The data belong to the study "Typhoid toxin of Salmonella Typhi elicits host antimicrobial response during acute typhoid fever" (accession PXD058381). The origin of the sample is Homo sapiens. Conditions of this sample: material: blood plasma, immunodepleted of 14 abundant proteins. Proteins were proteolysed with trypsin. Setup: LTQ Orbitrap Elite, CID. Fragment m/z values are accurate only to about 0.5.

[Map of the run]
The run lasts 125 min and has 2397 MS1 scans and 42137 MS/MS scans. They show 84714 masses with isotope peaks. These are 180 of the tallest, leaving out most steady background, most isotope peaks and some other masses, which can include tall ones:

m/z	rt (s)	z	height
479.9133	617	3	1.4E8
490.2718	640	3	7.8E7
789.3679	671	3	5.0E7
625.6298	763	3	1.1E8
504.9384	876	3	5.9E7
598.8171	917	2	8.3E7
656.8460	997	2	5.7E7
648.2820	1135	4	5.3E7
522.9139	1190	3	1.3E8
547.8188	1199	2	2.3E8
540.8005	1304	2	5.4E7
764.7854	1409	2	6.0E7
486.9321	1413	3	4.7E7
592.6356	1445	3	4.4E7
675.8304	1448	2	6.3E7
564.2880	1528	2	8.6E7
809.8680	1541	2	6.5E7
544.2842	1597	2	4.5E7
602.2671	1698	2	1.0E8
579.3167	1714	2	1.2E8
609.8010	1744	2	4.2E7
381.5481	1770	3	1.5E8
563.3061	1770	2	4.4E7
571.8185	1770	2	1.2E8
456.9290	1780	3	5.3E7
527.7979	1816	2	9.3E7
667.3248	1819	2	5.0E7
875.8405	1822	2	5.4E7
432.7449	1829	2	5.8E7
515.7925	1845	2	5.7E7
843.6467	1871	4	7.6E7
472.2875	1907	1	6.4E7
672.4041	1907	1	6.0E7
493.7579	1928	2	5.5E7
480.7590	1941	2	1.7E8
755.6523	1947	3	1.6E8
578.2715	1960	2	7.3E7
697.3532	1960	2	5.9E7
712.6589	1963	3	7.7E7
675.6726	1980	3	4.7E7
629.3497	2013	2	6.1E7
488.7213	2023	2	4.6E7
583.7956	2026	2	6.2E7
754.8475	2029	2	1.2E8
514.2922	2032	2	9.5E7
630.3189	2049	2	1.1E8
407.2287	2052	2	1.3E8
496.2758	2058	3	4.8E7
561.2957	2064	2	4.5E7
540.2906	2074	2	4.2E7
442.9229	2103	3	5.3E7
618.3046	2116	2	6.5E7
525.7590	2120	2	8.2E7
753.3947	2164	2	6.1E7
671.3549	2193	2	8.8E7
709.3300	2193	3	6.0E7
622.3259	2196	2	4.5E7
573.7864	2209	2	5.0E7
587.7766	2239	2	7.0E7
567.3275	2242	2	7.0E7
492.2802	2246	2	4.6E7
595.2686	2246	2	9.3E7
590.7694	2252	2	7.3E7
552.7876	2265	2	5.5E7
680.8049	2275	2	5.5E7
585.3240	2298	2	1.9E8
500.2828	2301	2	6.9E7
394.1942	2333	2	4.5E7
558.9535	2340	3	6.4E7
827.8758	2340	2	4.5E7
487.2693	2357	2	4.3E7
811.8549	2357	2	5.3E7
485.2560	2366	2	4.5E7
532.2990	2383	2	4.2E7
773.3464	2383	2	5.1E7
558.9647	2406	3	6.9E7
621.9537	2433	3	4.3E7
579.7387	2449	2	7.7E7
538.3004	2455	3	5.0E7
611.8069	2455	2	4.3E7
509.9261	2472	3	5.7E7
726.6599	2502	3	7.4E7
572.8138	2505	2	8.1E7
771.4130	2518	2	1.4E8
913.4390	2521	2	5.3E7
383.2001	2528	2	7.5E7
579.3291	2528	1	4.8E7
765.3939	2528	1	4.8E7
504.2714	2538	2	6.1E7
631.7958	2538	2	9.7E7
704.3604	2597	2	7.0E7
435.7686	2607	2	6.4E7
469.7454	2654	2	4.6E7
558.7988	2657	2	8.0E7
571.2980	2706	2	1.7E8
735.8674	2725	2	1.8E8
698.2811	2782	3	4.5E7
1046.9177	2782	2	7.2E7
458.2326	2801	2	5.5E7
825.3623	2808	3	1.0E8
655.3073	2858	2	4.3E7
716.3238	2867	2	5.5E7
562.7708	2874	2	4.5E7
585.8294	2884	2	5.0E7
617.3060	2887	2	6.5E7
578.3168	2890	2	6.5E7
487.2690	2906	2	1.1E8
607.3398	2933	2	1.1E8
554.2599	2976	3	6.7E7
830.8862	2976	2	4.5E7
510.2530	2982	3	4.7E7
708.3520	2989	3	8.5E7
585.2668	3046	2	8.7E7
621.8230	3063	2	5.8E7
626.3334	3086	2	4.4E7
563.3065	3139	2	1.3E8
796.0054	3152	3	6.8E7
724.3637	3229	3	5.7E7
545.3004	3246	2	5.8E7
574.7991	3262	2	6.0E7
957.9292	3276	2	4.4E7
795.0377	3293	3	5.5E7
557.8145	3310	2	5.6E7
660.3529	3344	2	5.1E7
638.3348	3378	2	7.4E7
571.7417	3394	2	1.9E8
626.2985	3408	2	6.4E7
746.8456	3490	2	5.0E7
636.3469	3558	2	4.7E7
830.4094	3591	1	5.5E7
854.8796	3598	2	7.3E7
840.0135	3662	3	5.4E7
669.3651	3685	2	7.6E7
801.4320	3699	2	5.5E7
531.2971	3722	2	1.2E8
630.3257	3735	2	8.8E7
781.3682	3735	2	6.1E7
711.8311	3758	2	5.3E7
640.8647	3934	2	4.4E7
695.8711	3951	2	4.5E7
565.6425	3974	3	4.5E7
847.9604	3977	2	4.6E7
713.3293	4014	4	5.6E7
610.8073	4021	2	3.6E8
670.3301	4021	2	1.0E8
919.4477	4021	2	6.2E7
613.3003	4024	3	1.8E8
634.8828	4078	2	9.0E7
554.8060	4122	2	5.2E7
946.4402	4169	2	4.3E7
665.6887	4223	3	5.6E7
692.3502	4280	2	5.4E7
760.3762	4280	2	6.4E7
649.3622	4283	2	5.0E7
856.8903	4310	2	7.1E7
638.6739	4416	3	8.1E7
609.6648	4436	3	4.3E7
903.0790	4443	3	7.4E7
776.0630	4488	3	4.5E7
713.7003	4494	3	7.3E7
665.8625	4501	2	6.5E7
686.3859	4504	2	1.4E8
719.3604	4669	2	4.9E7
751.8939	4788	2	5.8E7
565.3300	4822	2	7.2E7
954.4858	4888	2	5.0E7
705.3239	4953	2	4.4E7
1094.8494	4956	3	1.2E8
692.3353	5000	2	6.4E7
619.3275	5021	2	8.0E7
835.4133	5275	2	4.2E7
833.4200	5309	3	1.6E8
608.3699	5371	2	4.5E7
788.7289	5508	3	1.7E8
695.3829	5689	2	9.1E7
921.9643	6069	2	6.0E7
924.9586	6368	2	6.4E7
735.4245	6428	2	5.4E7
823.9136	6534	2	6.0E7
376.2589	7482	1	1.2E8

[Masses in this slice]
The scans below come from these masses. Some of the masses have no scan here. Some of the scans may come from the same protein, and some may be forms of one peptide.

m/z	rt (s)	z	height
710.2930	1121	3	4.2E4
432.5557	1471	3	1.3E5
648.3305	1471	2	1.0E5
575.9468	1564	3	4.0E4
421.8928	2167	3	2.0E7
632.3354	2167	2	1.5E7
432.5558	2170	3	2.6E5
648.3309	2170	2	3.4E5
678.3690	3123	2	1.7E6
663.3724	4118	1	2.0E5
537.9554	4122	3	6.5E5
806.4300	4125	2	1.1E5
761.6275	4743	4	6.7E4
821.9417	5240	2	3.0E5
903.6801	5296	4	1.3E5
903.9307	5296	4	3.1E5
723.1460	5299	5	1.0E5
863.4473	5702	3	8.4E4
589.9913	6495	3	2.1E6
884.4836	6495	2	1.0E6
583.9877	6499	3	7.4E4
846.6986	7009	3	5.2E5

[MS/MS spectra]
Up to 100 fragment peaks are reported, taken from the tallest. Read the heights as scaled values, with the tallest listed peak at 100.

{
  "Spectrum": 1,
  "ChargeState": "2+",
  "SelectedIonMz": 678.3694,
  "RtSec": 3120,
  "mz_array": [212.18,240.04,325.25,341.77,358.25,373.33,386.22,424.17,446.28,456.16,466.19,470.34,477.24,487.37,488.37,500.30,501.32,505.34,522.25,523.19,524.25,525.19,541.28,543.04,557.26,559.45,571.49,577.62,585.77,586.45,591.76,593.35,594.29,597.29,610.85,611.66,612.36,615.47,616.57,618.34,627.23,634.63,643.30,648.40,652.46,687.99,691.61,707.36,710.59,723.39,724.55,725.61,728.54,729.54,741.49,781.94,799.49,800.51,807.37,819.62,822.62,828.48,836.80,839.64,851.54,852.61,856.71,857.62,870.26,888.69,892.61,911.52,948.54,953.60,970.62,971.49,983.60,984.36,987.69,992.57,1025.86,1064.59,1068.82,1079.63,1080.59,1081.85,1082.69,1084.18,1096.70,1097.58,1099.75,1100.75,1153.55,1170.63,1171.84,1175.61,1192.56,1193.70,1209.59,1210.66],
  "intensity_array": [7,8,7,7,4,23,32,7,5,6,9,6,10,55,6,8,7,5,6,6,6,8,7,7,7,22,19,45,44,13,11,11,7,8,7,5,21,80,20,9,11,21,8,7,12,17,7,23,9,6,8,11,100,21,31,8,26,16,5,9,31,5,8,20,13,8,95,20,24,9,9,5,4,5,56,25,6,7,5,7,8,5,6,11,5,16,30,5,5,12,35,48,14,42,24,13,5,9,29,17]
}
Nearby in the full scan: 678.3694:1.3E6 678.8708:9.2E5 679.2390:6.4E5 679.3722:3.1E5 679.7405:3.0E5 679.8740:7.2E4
Shortlist:
1. NAAENGAIQNLIK (99%)
From: Mannose-binding protein C (MBL2, P11226)
Explained peaks:
240.04 b3-NH3
358.25 a4
373.33 y3
386.22 b4
470.34 y4-NH3
487.37 y4
488.37 y4 M+1
500.30 b5
557.26 b6
585.77 y11^2+
615.47 y5
616.57 y5 M+1
723.39 b8-H2O
728.54 y6
729.54 y6 M+1
741.49 b8
799.49 y7
800.51 y7 M+1
839.64 y8-NH3
851.54 b9-H2O
852.61 b9-H2O M+1
856.71 y8
857.62 y8 M+1
953.60 y9-NH3
970.62 y9
971.49 y9 M+1
983.60 b10
1079.63 b11-NH3
1080.59 b11-NH3 M+1
1096.70 b11
1099.75 y10
1170.63 y11
1192.56 b12-NH3
1209.59 b12
1210.66 b12 M+1

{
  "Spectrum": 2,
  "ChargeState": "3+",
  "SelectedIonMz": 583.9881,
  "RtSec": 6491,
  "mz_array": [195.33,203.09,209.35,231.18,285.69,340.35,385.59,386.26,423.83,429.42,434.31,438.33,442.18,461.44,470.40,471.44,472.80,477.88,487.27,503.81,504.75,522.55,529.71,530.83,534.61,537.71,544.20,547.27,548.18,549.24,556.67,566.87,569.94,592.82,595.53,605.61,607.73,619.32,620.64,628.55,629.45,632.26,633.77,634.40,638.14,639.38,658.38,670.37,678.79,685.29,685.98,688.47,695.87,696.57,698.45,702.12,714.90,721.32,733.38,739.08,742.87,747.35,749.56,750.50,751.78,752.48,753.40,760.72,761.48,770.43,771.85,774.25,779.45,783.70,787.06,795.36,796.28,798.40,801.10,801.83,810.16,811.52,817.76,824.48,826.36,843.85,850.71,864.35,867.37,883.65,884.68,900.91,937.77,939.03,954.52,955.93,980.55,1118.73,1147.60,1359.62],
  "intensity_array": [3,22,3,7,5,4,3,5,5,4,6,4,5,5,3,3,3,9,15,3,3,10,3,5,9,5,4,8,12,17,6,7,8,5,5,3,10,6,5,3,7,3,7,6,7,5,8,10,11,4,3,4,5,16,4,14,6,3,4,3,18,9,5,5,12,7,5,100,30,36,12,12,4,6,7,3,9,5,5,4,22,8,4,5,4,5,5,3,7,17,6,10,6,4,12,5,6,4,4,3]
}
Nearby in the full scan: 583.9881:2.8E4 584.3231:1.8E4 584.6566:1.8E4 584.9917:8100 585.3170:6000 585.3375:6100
Shortlist:
1. MVETTAYALLTS(-h2o)LNLK (65%)
2. MVETTAYALLT(-h2o)SLNLK (25%)
The fragments leave the site open.
From: Complement C5 (C5, P01031)
Explained peaks, assuming the first:
203.09 a2
477.88 y9^2+
487.27 y4
544.20 b5-H2O
547.27 b10^2+
632.26 b12^2+
695.87 y13^2+
760.72 y14^2+
770.43 y7
796.28 b7
810.16 y15^2+
867.37 b8
883.65 y8
884.68 y8 M+1
954.52 y9
980.55 b9

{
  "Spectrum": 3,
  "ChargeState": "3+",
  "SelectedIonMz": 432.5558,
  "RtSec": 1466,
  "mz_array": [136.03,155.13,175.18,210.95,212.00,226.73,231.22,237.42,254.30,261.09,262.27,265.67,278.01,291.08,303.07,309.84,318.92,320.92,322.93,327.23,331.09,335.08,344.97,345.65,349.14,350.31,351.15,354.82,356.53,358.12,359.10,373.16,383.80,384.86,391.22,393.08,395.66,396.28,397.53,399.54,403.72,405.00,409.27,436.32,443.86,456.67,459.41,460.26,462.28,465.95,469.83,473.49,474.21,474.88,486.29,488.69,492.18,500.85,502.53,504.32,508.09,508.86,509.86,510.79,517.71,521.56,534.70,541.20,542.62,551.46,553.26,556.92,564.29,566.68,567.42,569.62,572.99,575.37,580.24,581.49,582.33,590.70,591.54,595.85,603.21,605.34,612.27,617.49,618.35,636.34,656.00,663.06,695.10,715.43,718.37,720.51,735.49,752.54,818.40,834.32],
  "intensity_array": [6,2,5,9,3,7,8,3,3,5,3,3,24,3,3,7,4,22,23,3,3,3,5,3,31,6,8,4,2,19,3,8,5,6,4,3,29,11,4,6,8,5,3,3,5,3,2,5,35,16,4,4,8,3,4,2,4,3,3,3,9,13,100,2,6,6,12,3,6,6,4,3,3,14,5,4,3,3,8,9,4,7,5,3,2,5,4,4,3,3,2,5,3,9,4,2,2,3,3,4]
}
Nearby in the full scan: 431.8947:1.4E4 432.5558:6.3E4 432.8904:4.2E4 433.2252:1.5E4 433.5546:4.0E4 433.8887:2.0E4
Shortlist:
1. M(diox)NFRPGVLSSR (90%)
From: Inter-alpha-trypsin inhibitor heavy chain H4 (ITIH4, Q14624)
Explained peaks:
278.01 b2
349.14 y3
350.31 y3 M+1
358.12 y7^2+
462.28 y4
508.86 b9-H2O^2+
509.86 y9^2+
566.68 y10^2+
581.49 b4
582.33 b4 M+1
715.43 y7
834.32 b7

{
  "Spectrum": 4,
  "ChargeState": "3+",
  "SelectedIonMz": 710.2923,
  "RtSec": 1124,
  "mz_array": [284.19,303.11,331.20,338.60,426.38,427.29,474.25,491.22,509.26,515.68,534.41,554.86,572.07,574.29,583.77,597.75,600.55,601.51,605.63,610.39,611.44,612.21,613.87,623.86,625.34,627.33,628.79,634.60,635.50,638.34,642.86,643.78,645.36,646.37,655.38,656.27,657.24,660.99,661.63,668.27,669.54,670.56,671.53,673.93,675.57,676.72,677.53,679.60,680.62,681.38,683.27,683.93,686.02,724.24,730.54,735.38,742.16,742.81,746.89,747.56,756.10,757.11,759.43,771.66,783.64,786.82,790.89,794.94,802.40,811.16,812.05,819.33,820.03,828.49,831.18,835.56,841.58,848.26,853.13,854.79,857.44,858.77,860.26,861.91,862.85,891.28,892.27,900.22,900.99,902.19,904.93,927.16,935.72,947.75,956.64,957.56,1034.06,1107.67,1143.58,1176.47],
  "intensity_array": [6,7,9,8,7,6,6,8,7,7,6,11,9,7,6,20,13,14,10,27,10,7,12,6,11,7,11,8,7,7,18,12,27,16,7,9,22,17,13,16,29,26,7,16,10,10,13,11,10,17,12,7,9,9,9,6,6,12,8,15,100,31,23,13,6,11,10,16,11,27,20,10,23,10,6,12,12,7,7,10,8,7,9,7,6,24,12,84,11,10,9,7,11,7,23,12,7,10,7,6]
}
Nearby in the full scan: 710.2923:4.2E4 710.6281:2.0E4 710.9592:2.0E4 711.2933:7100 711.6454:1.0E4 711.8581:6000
Shortlist:
1. C(cam)GIC(cam)QGDGSSC(cam)THVTGNYR (99%)
From: ADAMTS-like protein 2 (ADAMTSL2, Q86TH1)
Explained peaks:
303.11 a3
331.20 b3
509.26 y4
597.75 y10^2+
610.39 y5
611.44 y5 M+1
756.10 y14^2+
820.03 y15^2+
848.26 b8
900.22 y16^2+
956.64 y17^2+
1107.67 y9

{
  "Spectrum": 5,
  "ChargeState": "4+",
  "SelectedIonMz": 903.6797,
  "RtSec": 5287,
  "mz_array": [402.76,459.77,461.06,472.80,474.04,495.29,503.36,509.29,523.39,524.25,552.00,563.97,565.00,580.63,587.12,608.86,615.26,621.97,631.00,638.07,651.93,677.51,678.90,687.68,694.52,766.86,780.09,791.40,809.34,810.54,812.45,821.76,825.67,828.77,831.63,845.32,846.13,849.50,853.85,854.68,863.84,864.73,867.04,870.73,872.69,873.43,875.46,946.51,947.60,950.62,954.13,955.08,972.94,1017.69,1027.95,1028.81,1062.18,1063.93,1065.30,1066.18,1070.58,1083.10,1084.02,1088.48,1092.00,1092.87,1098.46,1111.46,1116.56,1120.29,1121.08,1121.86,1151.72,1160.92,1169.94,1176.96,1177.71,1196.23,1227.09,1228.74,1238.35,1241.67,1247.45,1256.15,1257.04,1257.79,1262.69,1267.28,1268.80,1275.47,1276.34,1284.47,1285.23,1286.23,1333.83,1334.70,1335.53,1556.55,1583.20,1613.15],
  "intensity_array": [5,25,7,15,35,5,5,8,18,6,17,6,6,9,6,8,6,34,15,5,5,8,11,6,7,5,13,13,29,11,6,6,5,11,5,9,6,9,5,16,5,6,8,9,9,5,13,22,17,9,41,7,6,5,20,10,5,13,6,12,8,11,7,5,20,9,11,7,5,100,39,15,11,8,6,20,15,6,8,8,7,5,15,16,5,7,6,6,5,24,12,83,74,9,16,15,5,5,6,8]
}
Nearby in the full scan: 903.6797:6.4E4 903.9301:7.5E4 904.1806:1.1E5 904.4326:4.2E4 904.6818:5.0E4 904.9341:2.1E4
Shortlist:
1. DTDRFSSHVGGTLGQFYQEVLWGSPAASDDGRR (99%)
From: Inter-alpha-trypsin inhibitor heavy chain H4 (ITIH4, Q14624)
Explained peaks:
472.80 y9^2+
474.04 b8^2+
503.36 y4
523.39 b9^2+
552.00 b10^2+
580.63 b11^2+
621.97 b12-H2O^2+
631.00 b12^2+
780.09 b15^2+ or b21^3+
791.40 b7-H2O
809.34 b7
872.69 y16^2+
946.51 b8 or b26^3+
954.13 y17^2+
1027.95 y18^2+
1063.93 b19^2+
1070.58 y11-H2O
1088.48 y11
1092.00 y19^2+
1120.29 y20^2+
1176.96 y21^2+
1227.09 y22^2+
1262.69 b22^2+
1284.47 y24^2+
1333.83 y25^2+

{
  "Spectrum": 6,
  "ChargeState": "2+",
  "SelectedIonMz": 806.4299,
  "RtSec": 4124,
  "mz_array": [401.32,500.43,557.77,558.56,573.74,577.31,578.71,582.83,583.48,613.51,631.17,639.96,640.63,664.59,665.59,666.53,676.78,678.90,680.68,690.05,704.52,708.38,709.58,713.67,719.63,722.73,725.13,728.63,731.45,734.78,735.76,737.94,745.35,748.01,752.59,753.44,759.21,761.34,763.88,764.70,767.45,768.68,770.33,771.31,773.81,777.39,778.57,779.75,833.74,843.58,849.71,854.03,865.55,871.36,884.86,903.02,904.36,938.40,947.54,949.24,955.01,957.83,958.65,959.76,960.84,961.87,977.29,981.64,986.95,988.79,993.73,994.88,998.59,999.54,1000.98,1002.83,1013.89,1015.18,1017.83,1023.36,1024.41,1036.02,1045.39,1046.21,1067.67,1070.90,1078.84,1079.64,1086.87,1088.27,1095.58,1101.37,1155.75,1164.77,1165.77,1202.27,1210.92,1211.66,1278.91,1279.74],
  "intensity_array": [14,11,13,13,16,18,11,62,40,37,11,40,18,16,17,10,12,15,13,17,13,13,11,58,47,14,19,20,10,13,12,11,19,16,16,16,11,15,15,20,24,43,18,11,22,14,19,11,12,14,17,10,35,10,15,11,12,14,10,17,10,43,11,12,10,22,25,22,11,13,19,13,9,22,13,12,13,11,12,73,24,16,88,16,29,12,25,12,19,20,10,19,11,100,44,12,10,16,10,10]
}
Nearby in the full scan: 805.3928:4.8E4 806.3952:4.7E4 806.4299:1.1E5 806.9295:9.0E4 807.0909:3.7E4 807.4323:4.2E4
Shortlist:
1. SVFNPSDHDLVLIR (99%)
From: Hepatocyte growth factor activator serine protease (HGFAC, Q04756)
Explained peaks:
401.32 y3
500.43 y4
582.83 y10^2+
613.51 y5
639.96 y11^2+
713.67 y12^2+
719.63 b13^2+
728.63 y6
865.55 y7
999.54 b9
1067.67 y9
1095.58 b10-NH3
1164.77 y10
1165.77 y10 M+1
1211.66 b11
1278.91 y11
1279.74 y11 M+1

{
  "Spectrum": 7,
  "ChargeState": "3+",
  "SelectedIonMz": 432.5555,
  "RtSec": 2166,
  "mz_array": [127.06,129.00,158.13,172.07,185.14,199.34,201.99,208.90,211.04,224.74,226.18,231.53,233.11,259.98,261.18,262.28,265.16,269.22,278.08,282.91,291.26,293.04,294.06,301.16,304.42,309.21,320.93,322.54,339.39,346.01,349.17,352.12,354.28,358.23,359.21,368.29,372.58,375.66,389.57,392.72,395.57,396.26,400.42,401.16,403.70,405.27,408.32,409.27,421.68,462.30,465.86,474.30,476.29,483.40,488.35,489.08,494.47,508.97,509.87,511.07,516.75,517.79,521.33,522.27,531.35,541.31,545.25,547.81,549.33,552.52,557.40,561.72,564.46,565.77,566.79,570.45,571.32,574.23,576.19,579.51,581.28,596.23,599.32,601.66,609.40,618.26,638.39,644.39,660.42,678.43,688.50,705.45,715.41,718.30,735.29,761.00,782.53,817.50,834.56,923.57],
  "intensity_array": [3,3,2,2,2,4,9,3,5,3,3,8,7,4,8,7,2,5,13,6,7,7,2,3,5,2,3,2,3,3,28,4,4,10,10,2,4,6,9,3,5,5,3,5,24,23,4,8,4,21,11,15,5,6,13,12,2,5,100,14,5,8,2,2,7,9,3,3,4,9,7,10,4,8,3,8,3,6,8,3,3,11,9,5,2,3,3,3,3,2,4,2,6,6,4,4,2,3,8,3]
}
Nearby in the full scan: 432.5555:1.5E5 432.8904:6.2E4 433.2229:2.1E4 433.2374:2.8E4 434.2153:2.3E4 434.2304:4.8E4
Same precursor as scan 3, but 12 min later. The peaks in common include scan 3's b2, b4, y3, y4, y7, y7^2+ and y9^2+.
Shortlist:
1. M(diox)NFRPGVLSSR (90%)
From: Inter-alpha-trypsin inhibitor heavy chain H4 (ITIH4, Q14624)
Explained peaks:
261.18 b2-NH3
278.08 b2
349.17 y3
358.23 y7^2+
359.21 b6-H2O^2+
462.30 y4
474.30 b8^2+
509.87 y9^2+
517.79 b9^2+
552.52 b10-H2O^2+
561.72 b10^2+
581.28 b4
678.43 b5
715.41 y7
735.29 b6

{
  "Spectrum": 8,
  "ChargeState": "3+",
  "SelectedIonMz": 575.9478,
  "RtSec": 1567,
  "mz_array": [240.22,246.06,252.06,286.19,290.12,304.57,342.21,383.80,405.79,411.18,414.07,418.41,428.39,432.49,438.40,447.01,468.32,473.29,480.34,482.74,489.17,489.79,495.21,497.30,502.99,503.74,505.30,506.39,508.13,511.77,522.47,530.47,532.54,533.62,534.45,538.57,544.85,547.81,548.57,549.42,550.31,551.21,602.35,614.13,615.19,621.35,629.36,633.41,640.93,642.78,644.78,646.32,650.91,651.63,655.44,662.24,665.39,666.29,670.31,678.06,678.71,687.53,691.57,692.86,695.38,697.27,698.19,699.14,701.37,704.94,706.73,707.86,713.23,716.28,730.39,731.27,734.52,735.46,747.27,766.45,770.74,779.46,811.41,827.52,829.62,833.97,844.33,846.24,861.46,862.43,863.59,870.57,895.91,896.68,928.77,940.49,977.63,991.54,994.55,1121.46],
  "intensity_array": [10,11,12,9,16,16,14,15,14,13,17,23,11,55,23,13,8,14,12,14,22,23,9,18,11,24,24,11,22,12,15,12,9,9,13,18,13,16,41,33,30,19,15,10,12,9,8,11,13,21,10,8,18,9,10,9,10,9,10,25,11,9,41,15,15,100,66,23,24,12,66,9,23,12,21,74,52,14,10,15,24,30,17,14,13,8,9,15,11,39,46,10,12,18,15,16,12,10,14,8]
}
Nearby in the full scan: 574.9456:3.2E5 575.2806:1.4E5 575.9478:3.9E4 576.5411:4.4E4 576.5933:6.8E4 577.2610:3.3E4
Shortlist:
1. EELAQ(deam)YQKWDKMR (25%)
2. EELAQYQ(deam)KWDKMR (10%)
The fragments leave the site open.
From: Structural maintenance of chromosomes protein 3 (SMC3, Q9UQE7), if the peptide is right
Explained peaks, assuming the first:
432.49 y6^2+ or b7^2+
678.06 y10^2+
734.52 y11^2+
863.59 y6
991.54 b8 or y7

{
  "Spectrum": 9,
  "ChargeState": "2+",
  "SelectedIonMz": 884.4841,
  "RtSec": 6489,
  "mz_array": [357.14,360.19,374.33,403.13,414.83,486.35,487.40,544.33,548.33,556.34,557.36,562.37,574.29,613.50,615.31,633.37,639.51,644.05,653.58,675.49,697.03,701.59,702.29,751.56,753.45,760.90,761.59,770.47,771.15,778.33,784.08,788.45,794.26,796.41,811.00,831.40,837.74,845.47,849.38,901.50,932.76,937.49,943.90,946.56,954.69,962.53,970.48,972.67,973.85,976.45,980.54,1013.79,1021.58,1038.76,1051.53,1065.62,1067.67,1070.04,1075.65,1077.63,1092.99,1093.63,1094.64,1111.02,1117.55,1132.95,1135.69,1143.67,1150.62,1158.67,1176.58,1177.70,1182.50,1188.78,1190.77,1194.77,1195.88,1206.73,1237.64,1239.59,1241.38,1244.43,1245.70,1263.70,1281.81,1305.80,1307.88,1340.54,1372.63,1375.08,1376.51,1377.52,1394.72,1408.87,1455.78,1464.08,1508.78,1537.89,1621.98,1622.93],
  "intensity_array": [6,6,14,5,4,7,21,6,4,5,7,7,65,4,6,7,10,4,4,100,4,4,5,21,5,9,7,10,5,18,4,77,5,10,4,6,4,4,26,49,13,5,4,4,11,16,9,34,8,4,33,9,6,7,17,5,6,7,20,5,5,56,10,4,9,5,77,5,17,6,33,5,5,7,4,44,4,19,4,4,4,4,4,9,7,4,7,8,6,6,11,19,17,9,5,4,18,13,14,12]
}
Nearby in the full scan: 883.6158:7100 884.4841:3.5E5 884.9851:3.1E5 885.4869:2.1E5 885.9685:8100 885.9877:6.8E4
Shortlist:
1. MVETTAYALLTSLNLK (99%)
From: Complement C5 (C5, P01031)
Explained peaks:
360.19 b3
374.33 y3
487.40 y4
544.33 b5-H2O
556.34 y5-H2O
557.36 y5-NH3
562.37 b5
574.29 y5
615.31 b6-H2O
633.37 b6
675.49 y6
770.47 y7-H2O
778.33 b7-H2O
788.45 y7
796.41 b7
849.38 b8-H2O
901.50 y8
954.69 y9-H2O
962.53 b9-H2O
972.67 y9
973.85 y9 M+1
980.54 b9
1065.62 a10
1075.65 b10-H2O
1093.63 b10
1094.64 b10 M+1
1135.69 y10
1176.58 b11-H2O
1177.70 b11-H2O M+1
1188.78 y11-H2O
1194.77 b11
1195.88 b11 M+1
1206.73 y11
1263.70 b12-H2O
1281.81 b12
1307.88 y12
1394.72 b13
1408.87 y13
1508.78 b14
1537.89 y14
1621.98 b15
1622.93 b15 M+1

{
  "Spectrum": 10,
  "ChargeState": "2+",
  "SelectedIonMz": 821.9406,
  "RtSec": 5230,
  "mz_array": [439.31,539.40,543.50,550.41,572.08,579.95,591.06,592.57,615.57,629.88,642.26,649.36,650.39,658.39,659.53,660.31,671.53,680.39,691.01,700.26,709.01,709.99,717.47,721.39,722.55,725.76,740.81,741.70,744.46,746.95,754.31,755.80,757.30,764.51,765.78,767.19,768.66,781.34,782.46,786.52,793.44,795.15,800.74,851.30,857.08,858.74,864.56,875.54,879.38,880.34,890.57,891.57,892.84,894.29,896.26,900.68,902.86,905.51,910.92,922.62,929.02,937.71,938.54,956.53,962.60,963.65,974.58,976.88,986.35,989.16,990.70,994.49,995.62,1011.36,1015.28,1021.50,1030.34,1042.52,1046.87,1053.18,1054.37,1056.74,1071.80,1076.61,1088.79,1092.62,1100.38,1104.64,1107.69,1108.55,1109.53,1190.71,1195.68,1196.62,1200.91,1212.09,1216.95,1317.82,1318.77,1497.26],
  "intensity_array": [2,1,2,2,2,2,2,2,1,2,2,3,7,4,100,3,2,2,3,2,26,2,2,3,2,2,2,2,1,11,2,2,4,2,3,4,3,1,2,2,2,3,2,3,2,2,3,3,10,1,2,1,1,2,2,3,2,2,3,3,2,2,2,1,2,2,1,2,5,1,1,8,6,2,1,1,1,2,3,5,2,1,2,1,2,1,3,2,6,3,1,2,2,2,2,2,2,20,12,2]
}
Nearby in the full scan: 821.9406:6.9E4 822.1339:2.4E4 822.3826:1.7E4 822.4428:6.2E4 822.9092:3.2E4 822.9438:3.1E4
Shortlist:
1. LLVPLLDGTEC(cam)GVEK (99%)
From: A disintegrin and metalloproteinase with thrombospondin motifs 13 (ADAMTS13, Q76LX8)
Explained peaks:
649.36 b6
659.53 y12^2+
709.01 y13^2+
721.39 y6
722.55 y6 M+1
879.38 y8
880.34 y8 M+1
922.62 b9
994.49 y9
1107.69 y10
1108.55 y10 M+1
1317.82 y12
1318.77 y12 M+1

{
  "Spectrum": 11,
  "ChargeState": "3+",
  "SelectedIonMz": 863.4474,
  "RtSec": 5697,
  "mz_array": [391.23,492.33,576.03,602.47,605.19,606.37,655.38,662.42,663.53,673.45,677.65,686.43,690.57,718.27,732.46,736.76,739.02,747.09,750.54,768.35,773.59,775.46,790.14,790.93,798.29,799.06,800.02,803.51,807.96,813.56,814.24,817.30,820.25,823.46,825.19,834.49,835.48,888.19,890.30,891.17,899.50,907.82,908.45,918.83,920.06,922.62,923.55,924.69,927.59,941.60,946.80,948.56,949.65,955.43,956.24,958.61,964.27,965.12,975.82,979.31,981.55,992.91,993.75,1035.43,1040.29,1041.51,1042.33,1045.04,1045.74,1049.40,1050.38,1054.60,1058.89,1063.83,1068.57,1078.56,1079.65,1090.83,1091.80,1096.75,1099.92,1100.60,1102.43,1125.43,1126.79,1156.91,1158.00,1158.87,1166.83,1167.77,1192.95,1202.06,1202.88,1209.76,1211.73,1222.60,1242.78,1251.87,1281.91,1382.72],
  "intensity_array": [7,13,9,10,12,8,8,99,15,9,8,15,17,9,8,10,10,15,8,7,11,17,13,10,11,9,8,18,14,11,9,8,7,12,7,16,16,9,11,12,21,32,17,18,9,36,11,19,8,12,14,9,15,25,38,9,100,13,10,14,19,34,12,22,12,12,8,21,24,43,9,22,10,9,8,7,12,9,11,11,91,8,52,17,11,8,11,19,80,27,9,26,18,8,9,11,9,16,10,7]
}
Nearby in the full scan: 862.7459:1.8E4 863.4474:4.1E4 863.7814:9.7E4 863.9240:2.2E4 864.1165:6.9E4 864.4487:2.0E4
Shortlist:
1. NAAENGAIQNLIKEEAFLGITDEK (99%)
From: Mannose-binding protein C (MBL2, P11226)
Explained peaks:
391.23 y3
492.33 y4
605.19 y5 or b12^2+
662.42 y6
663.53 y6 M+1
690.57 y12^2+
747.09 y13^2+
775.46 y7
803.51 y14^2+
825.19 b16-H2O^2+
907.82 b17^2+
922.62 y8
923.55 y8 M+1
924.69 y16^2+
964.27 b18^2+
992.91 b19^2+
1045.04 y19^2+
1049.40 b20^2+
1078.56 b11-H2O
1096.75 b11
1099.92 b21^2+
1102.43 y20^2+
1166.83 y21^2+
1209.76 b12
1251.87 y11

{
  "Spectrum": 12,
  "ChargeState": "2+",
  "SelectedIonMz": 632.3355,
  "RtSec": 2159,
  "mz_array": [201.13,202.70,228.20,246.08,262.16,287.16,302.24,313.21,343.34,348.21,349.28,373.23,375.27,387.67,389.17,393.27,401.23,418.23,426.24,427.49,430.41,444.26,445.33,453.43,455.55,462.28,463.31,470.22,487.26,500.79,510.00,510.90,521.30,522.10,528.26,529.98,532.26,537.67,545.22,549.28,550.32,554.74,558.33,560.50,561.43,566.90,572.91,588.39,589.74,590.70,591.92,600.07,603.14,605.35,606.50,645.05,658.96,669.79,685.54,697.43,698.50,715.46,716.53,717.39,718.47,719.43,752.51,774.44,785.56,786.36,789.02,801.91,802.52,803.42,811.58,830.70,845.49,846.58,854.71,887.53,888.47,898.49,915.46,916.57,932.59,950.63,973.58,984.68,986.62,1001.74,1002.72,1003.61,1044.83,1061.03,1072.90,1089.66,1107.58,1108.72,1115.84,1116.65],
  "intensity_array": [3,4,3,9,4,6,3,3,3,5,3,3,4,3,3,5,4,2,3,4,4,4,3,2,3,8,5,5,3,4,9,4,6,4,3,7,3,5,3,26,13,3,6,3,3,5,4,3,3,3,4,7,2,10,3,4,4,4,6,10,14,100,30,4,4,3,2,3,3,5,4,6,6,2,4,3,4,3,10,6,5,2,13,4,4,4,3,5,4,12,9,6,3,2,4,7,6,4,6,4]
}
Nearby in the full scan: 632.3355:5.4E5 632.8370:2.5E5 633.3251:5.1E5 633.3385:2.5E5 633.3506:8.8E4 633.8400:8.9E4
Against scan 7, the neutral mass is about 31.99 Da lighter. Recurring here: scan 7's y4, y7 and y9^2+. Shifted by that mass: scan 7's b2 to 246.08, b4 to 549.28.
Shortlist:
1. MNFRPGVLSSR (99%)
From: Inter-alpha-trypsin inhibitor heavy chain H4 (ITIH4, Q14624)
Explained peaks:
246.08 b2
262.16 y2
393.27 b3
444.26 y4-H2O
462.28 y4
510.00 y9^2+
521.30 a4
532.26 b4-NH3
549.28 b4
697.43 y7-H2O
698.50 y7-NH3
715.46 y7
716.53 y7 M+1
802.52 b7
803.42 b7 M+1
898.49 b8-NH3
915.46 b8
916.57 b8 M+1
1089.66 b10

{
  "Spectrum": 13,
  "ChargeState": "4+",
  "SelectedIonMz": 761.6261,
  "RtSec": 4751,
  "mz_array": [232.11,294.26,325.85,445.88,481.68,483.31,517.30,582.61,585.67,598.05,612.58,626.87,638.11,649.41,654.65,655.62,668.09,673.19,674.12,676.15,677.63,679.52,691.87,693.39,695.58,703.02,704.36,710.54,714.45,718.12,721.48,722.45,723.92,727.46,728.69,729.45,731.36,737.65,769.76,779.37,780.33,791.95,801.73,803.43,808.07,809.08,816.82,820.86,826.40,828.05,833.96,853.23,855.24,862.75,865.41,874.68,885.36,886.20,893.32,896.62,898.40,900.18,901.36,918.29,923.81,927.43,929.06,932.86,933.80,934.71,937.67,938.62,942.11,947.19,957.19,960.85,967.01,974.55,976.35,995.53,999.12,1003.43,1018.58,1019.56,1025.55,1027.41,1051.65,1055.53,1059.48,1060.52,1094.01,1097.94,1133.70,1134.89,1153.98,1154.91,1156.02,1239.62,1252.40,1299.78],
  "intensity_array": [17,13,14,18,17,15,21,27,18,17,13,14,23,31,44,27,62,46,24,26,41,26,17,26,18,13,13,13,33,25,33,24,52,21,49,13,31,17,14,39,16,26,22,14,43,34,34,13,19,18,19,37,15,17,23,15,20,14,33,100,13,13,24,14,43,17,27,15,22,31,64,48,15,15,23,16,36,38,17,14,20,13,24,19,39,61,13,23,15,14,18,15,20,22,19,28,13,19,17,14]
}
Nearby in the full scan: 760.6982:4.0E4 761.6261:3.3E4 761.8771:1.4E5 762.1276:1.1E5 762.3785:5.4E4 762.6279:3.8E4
Shortlist: no peptide assigned

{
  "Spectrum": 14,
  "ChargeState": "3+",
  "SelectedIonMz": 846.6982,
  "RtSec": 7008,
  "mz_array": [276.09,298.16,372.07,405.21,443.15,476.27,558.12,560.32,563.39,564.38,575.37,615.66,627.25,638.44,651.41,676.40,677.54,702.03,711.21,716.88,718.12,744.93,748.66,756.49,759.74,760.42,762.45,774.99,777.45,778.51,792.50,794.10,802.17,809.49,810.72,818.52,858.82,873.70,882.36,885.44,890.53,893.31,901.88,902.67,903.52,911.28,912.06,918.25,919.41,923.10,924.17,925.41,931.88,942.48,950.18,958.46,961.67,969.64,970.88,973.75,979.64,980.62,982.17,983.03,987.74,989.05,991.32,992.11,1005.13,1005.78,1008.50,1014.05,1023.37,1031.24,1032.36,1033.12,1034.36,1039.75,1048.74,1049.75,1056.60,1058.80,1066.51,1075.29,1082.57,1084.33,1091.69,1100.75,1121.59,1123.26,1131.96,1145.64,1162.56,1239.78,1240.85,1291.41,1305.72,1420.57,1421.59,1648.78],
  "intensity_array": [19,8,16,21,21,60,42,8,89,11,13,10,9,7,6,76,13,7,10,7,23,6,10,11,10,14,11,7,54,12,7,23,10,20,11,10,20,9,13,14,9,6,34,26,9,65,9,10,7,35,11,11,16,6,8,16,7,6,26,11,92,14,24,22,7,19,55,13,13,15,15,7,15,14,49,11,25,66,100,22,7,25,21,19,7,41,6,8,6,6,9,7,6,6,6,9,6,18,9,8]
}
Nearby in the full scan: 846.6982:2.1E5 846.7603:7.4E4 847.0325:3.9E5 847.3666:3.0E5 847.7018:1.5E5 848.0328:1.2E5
Shortlist:
1. C(pyrocam)VEADC(cam)GQMQEELDLTISAETR (70%)
From: Complement C5 (C5, P01031), if the peptide is right
Explained peaks:
276.09 y2
372.07 b3
405.21 y3
443.15 b4
476.27 y4
558.12 b5
563.39 y5
564.38 y5 M+1
676.40 y6
677.54 y6 M+1
718.12 b6
760.42 y7-NH3
777.45 y7
778.51 y7 M+1
809.49 y14-H2O^2+
818.52 y14^2+
882.36 y15^2+
890.53 y8
911.28 y16^2+
923.10 b16-H2O^2+
931.88 b16^2+
979.64 b17-H2O^2+
982.17 y17-H2O^2+
991.32 y17^2+
1032.36 b18^2+
1034.36 b9
1048.74 y18^2+
1084.33 y19^2+
1100.75 y10-H2O
1131.96 b20^2+
1162.56 b10
1291.41 b11
1420.57 b12
1421.59 b12 M+1

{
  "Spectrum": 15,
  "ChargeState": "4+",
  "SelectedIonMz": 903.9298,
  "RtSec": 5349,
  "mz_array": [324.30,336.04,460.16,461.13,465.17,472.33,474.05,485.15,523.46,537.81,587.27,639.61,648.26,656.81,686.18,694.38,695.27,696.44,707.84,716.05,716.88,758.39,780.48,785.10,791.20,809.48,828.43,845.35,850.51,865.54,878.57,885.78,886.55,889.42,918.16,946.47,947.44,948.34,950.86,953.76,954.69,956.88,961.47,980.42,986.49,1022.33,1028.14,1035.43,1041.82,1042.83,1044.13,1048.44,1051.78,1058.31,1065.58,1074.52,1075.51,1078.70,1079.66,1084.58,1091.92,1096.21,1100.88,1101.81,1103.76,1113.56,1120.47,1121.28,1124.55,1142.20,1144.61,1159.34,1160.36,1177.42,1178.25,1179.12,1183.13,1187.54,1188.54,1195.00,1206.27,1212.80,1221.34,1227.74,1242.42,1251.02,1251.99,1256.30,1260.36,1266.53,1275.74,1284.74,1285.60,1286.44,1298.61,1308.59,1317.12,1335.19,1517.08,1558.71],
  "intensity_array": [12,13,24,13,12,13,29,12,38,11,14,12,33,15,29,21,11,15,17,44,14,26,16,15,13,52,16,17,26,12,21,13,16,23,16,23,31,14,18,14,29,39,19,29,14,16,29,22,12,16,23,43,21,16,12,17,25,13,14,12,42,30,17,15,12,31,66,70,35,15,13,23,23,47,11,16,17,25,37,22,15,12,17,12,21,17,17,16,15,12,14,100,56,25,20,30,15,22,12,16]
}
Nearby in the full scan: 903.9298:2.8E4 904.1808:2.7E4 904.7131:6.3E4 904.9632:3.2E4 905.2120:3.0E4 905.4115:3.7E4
Shortlist:
1. DTDRFSSHVGGTLGQ(deam)FYQEVLWGSPAASDDGRR (40%)
2. DTDRFSSHVGGTLGQFYQ(deam)EVLWGSPAASDDGRR (40%)
The fragments leave the site open.
From: Inter-alpha-trypsin inhibitor heavy chain H4 (ITIH4, Q14624)
Explained peaks, assuming the first:
523.46 b9^2+
694.38 y13^2+ or a6
716.05 b14^2+
758.39 y7-H2O
780.48 b15^2+ or b21^3+
809.48 b7
946.47 b8
1084.58 b10-H2O
1091.92 y19^2+
1113.56 b20^2+
1120.47 y20^2+
1159.34 b11
1177.42 y21^2+
1227.74 y22^2+
1256.30 y23^2+
1284.74 y24^2+
1335.19 b24^2+

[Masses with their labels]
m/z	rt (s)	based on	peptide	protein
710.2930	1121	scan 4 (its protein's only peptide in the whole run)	C(cam)GIC(cam)QGDGSSC(cam)THVTGNYR	ADAMTSL2 (rests on one peptide)
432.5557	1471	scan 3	M(diox)NFRPGVLSSR	ITIH4
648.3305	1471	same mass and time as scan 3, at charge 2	M(diox)NFRPGVLSSR	ITIH4
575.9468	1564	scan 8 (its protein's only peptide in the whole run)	EELAQ(deam)YQKWDKMR (only a guess)	SMC3, if the peptide is right (rests on one peptide)
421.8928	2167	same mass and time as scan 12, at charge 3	MNFRPGVLSSR	ITIH4
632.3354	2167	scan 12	MNFRPGVLSSR	ITIH4
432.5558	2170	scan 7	M(diox)NFRPGVLSSR	ITIH4
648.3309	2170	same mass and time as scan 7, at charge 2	M(diox)NFRPGVLSSR	ITIH4
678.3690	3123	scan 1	NAAENGAIQNLIK	MBL2
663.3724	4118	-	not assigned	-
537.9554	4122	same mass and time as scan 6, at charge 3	SVFNPSDHDLVLIR	HGFAC
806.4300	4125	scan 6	SVFNPSDHDLVLIR	HGFAC
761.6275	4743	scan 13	not assigned	-
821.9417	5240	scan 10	LLVPLLDGTEC(cam)GVEK	ADAMTS13
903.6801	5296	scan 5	DTDRFSSHVGGTLGQFYQEVLWGSPAASDDGRR	ITIH4
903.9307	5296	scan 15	DTDRFSSHVGGTLGQ(deam)FYQEVLWGSPAASDDGRR (site uncertain)	ITIH4
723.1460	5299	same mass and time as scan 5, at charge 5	DTDRFSSHVGGTLGQFYQEVLWGSPAASDDGRR	ITIH4
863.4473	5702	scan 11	NAAENGAIQNLIKEEAFLGITDEK	MBL2
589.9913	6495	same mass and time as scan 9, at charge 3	MVETTAYALLTSLNLK	C5
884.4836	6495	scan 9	MVETTAYALLTSLNLK	C5
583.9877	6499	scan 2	MVETTAYALLTS(-h2o)LNLK (site uncertain)	C5
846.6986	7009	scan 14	C(pyrocam)VEADC(cam)GQMQEELDLTISAETR (uncertain)	C5, if the peptide is right

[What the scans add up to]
- Scans 1 and 11: 2 peptides of Mannose-binding protein C (MBL2, P11226). These scans cover residues 167-190 of its 248 residues.
- Scans 3, 5, 7, 12 and 15: 2 peptides of Inter-alpha-trypsin inhibitor heavy chain H4 (ITIH4, Q14624). These scans cover residues 658-668 and 863-895 of its 930 residues.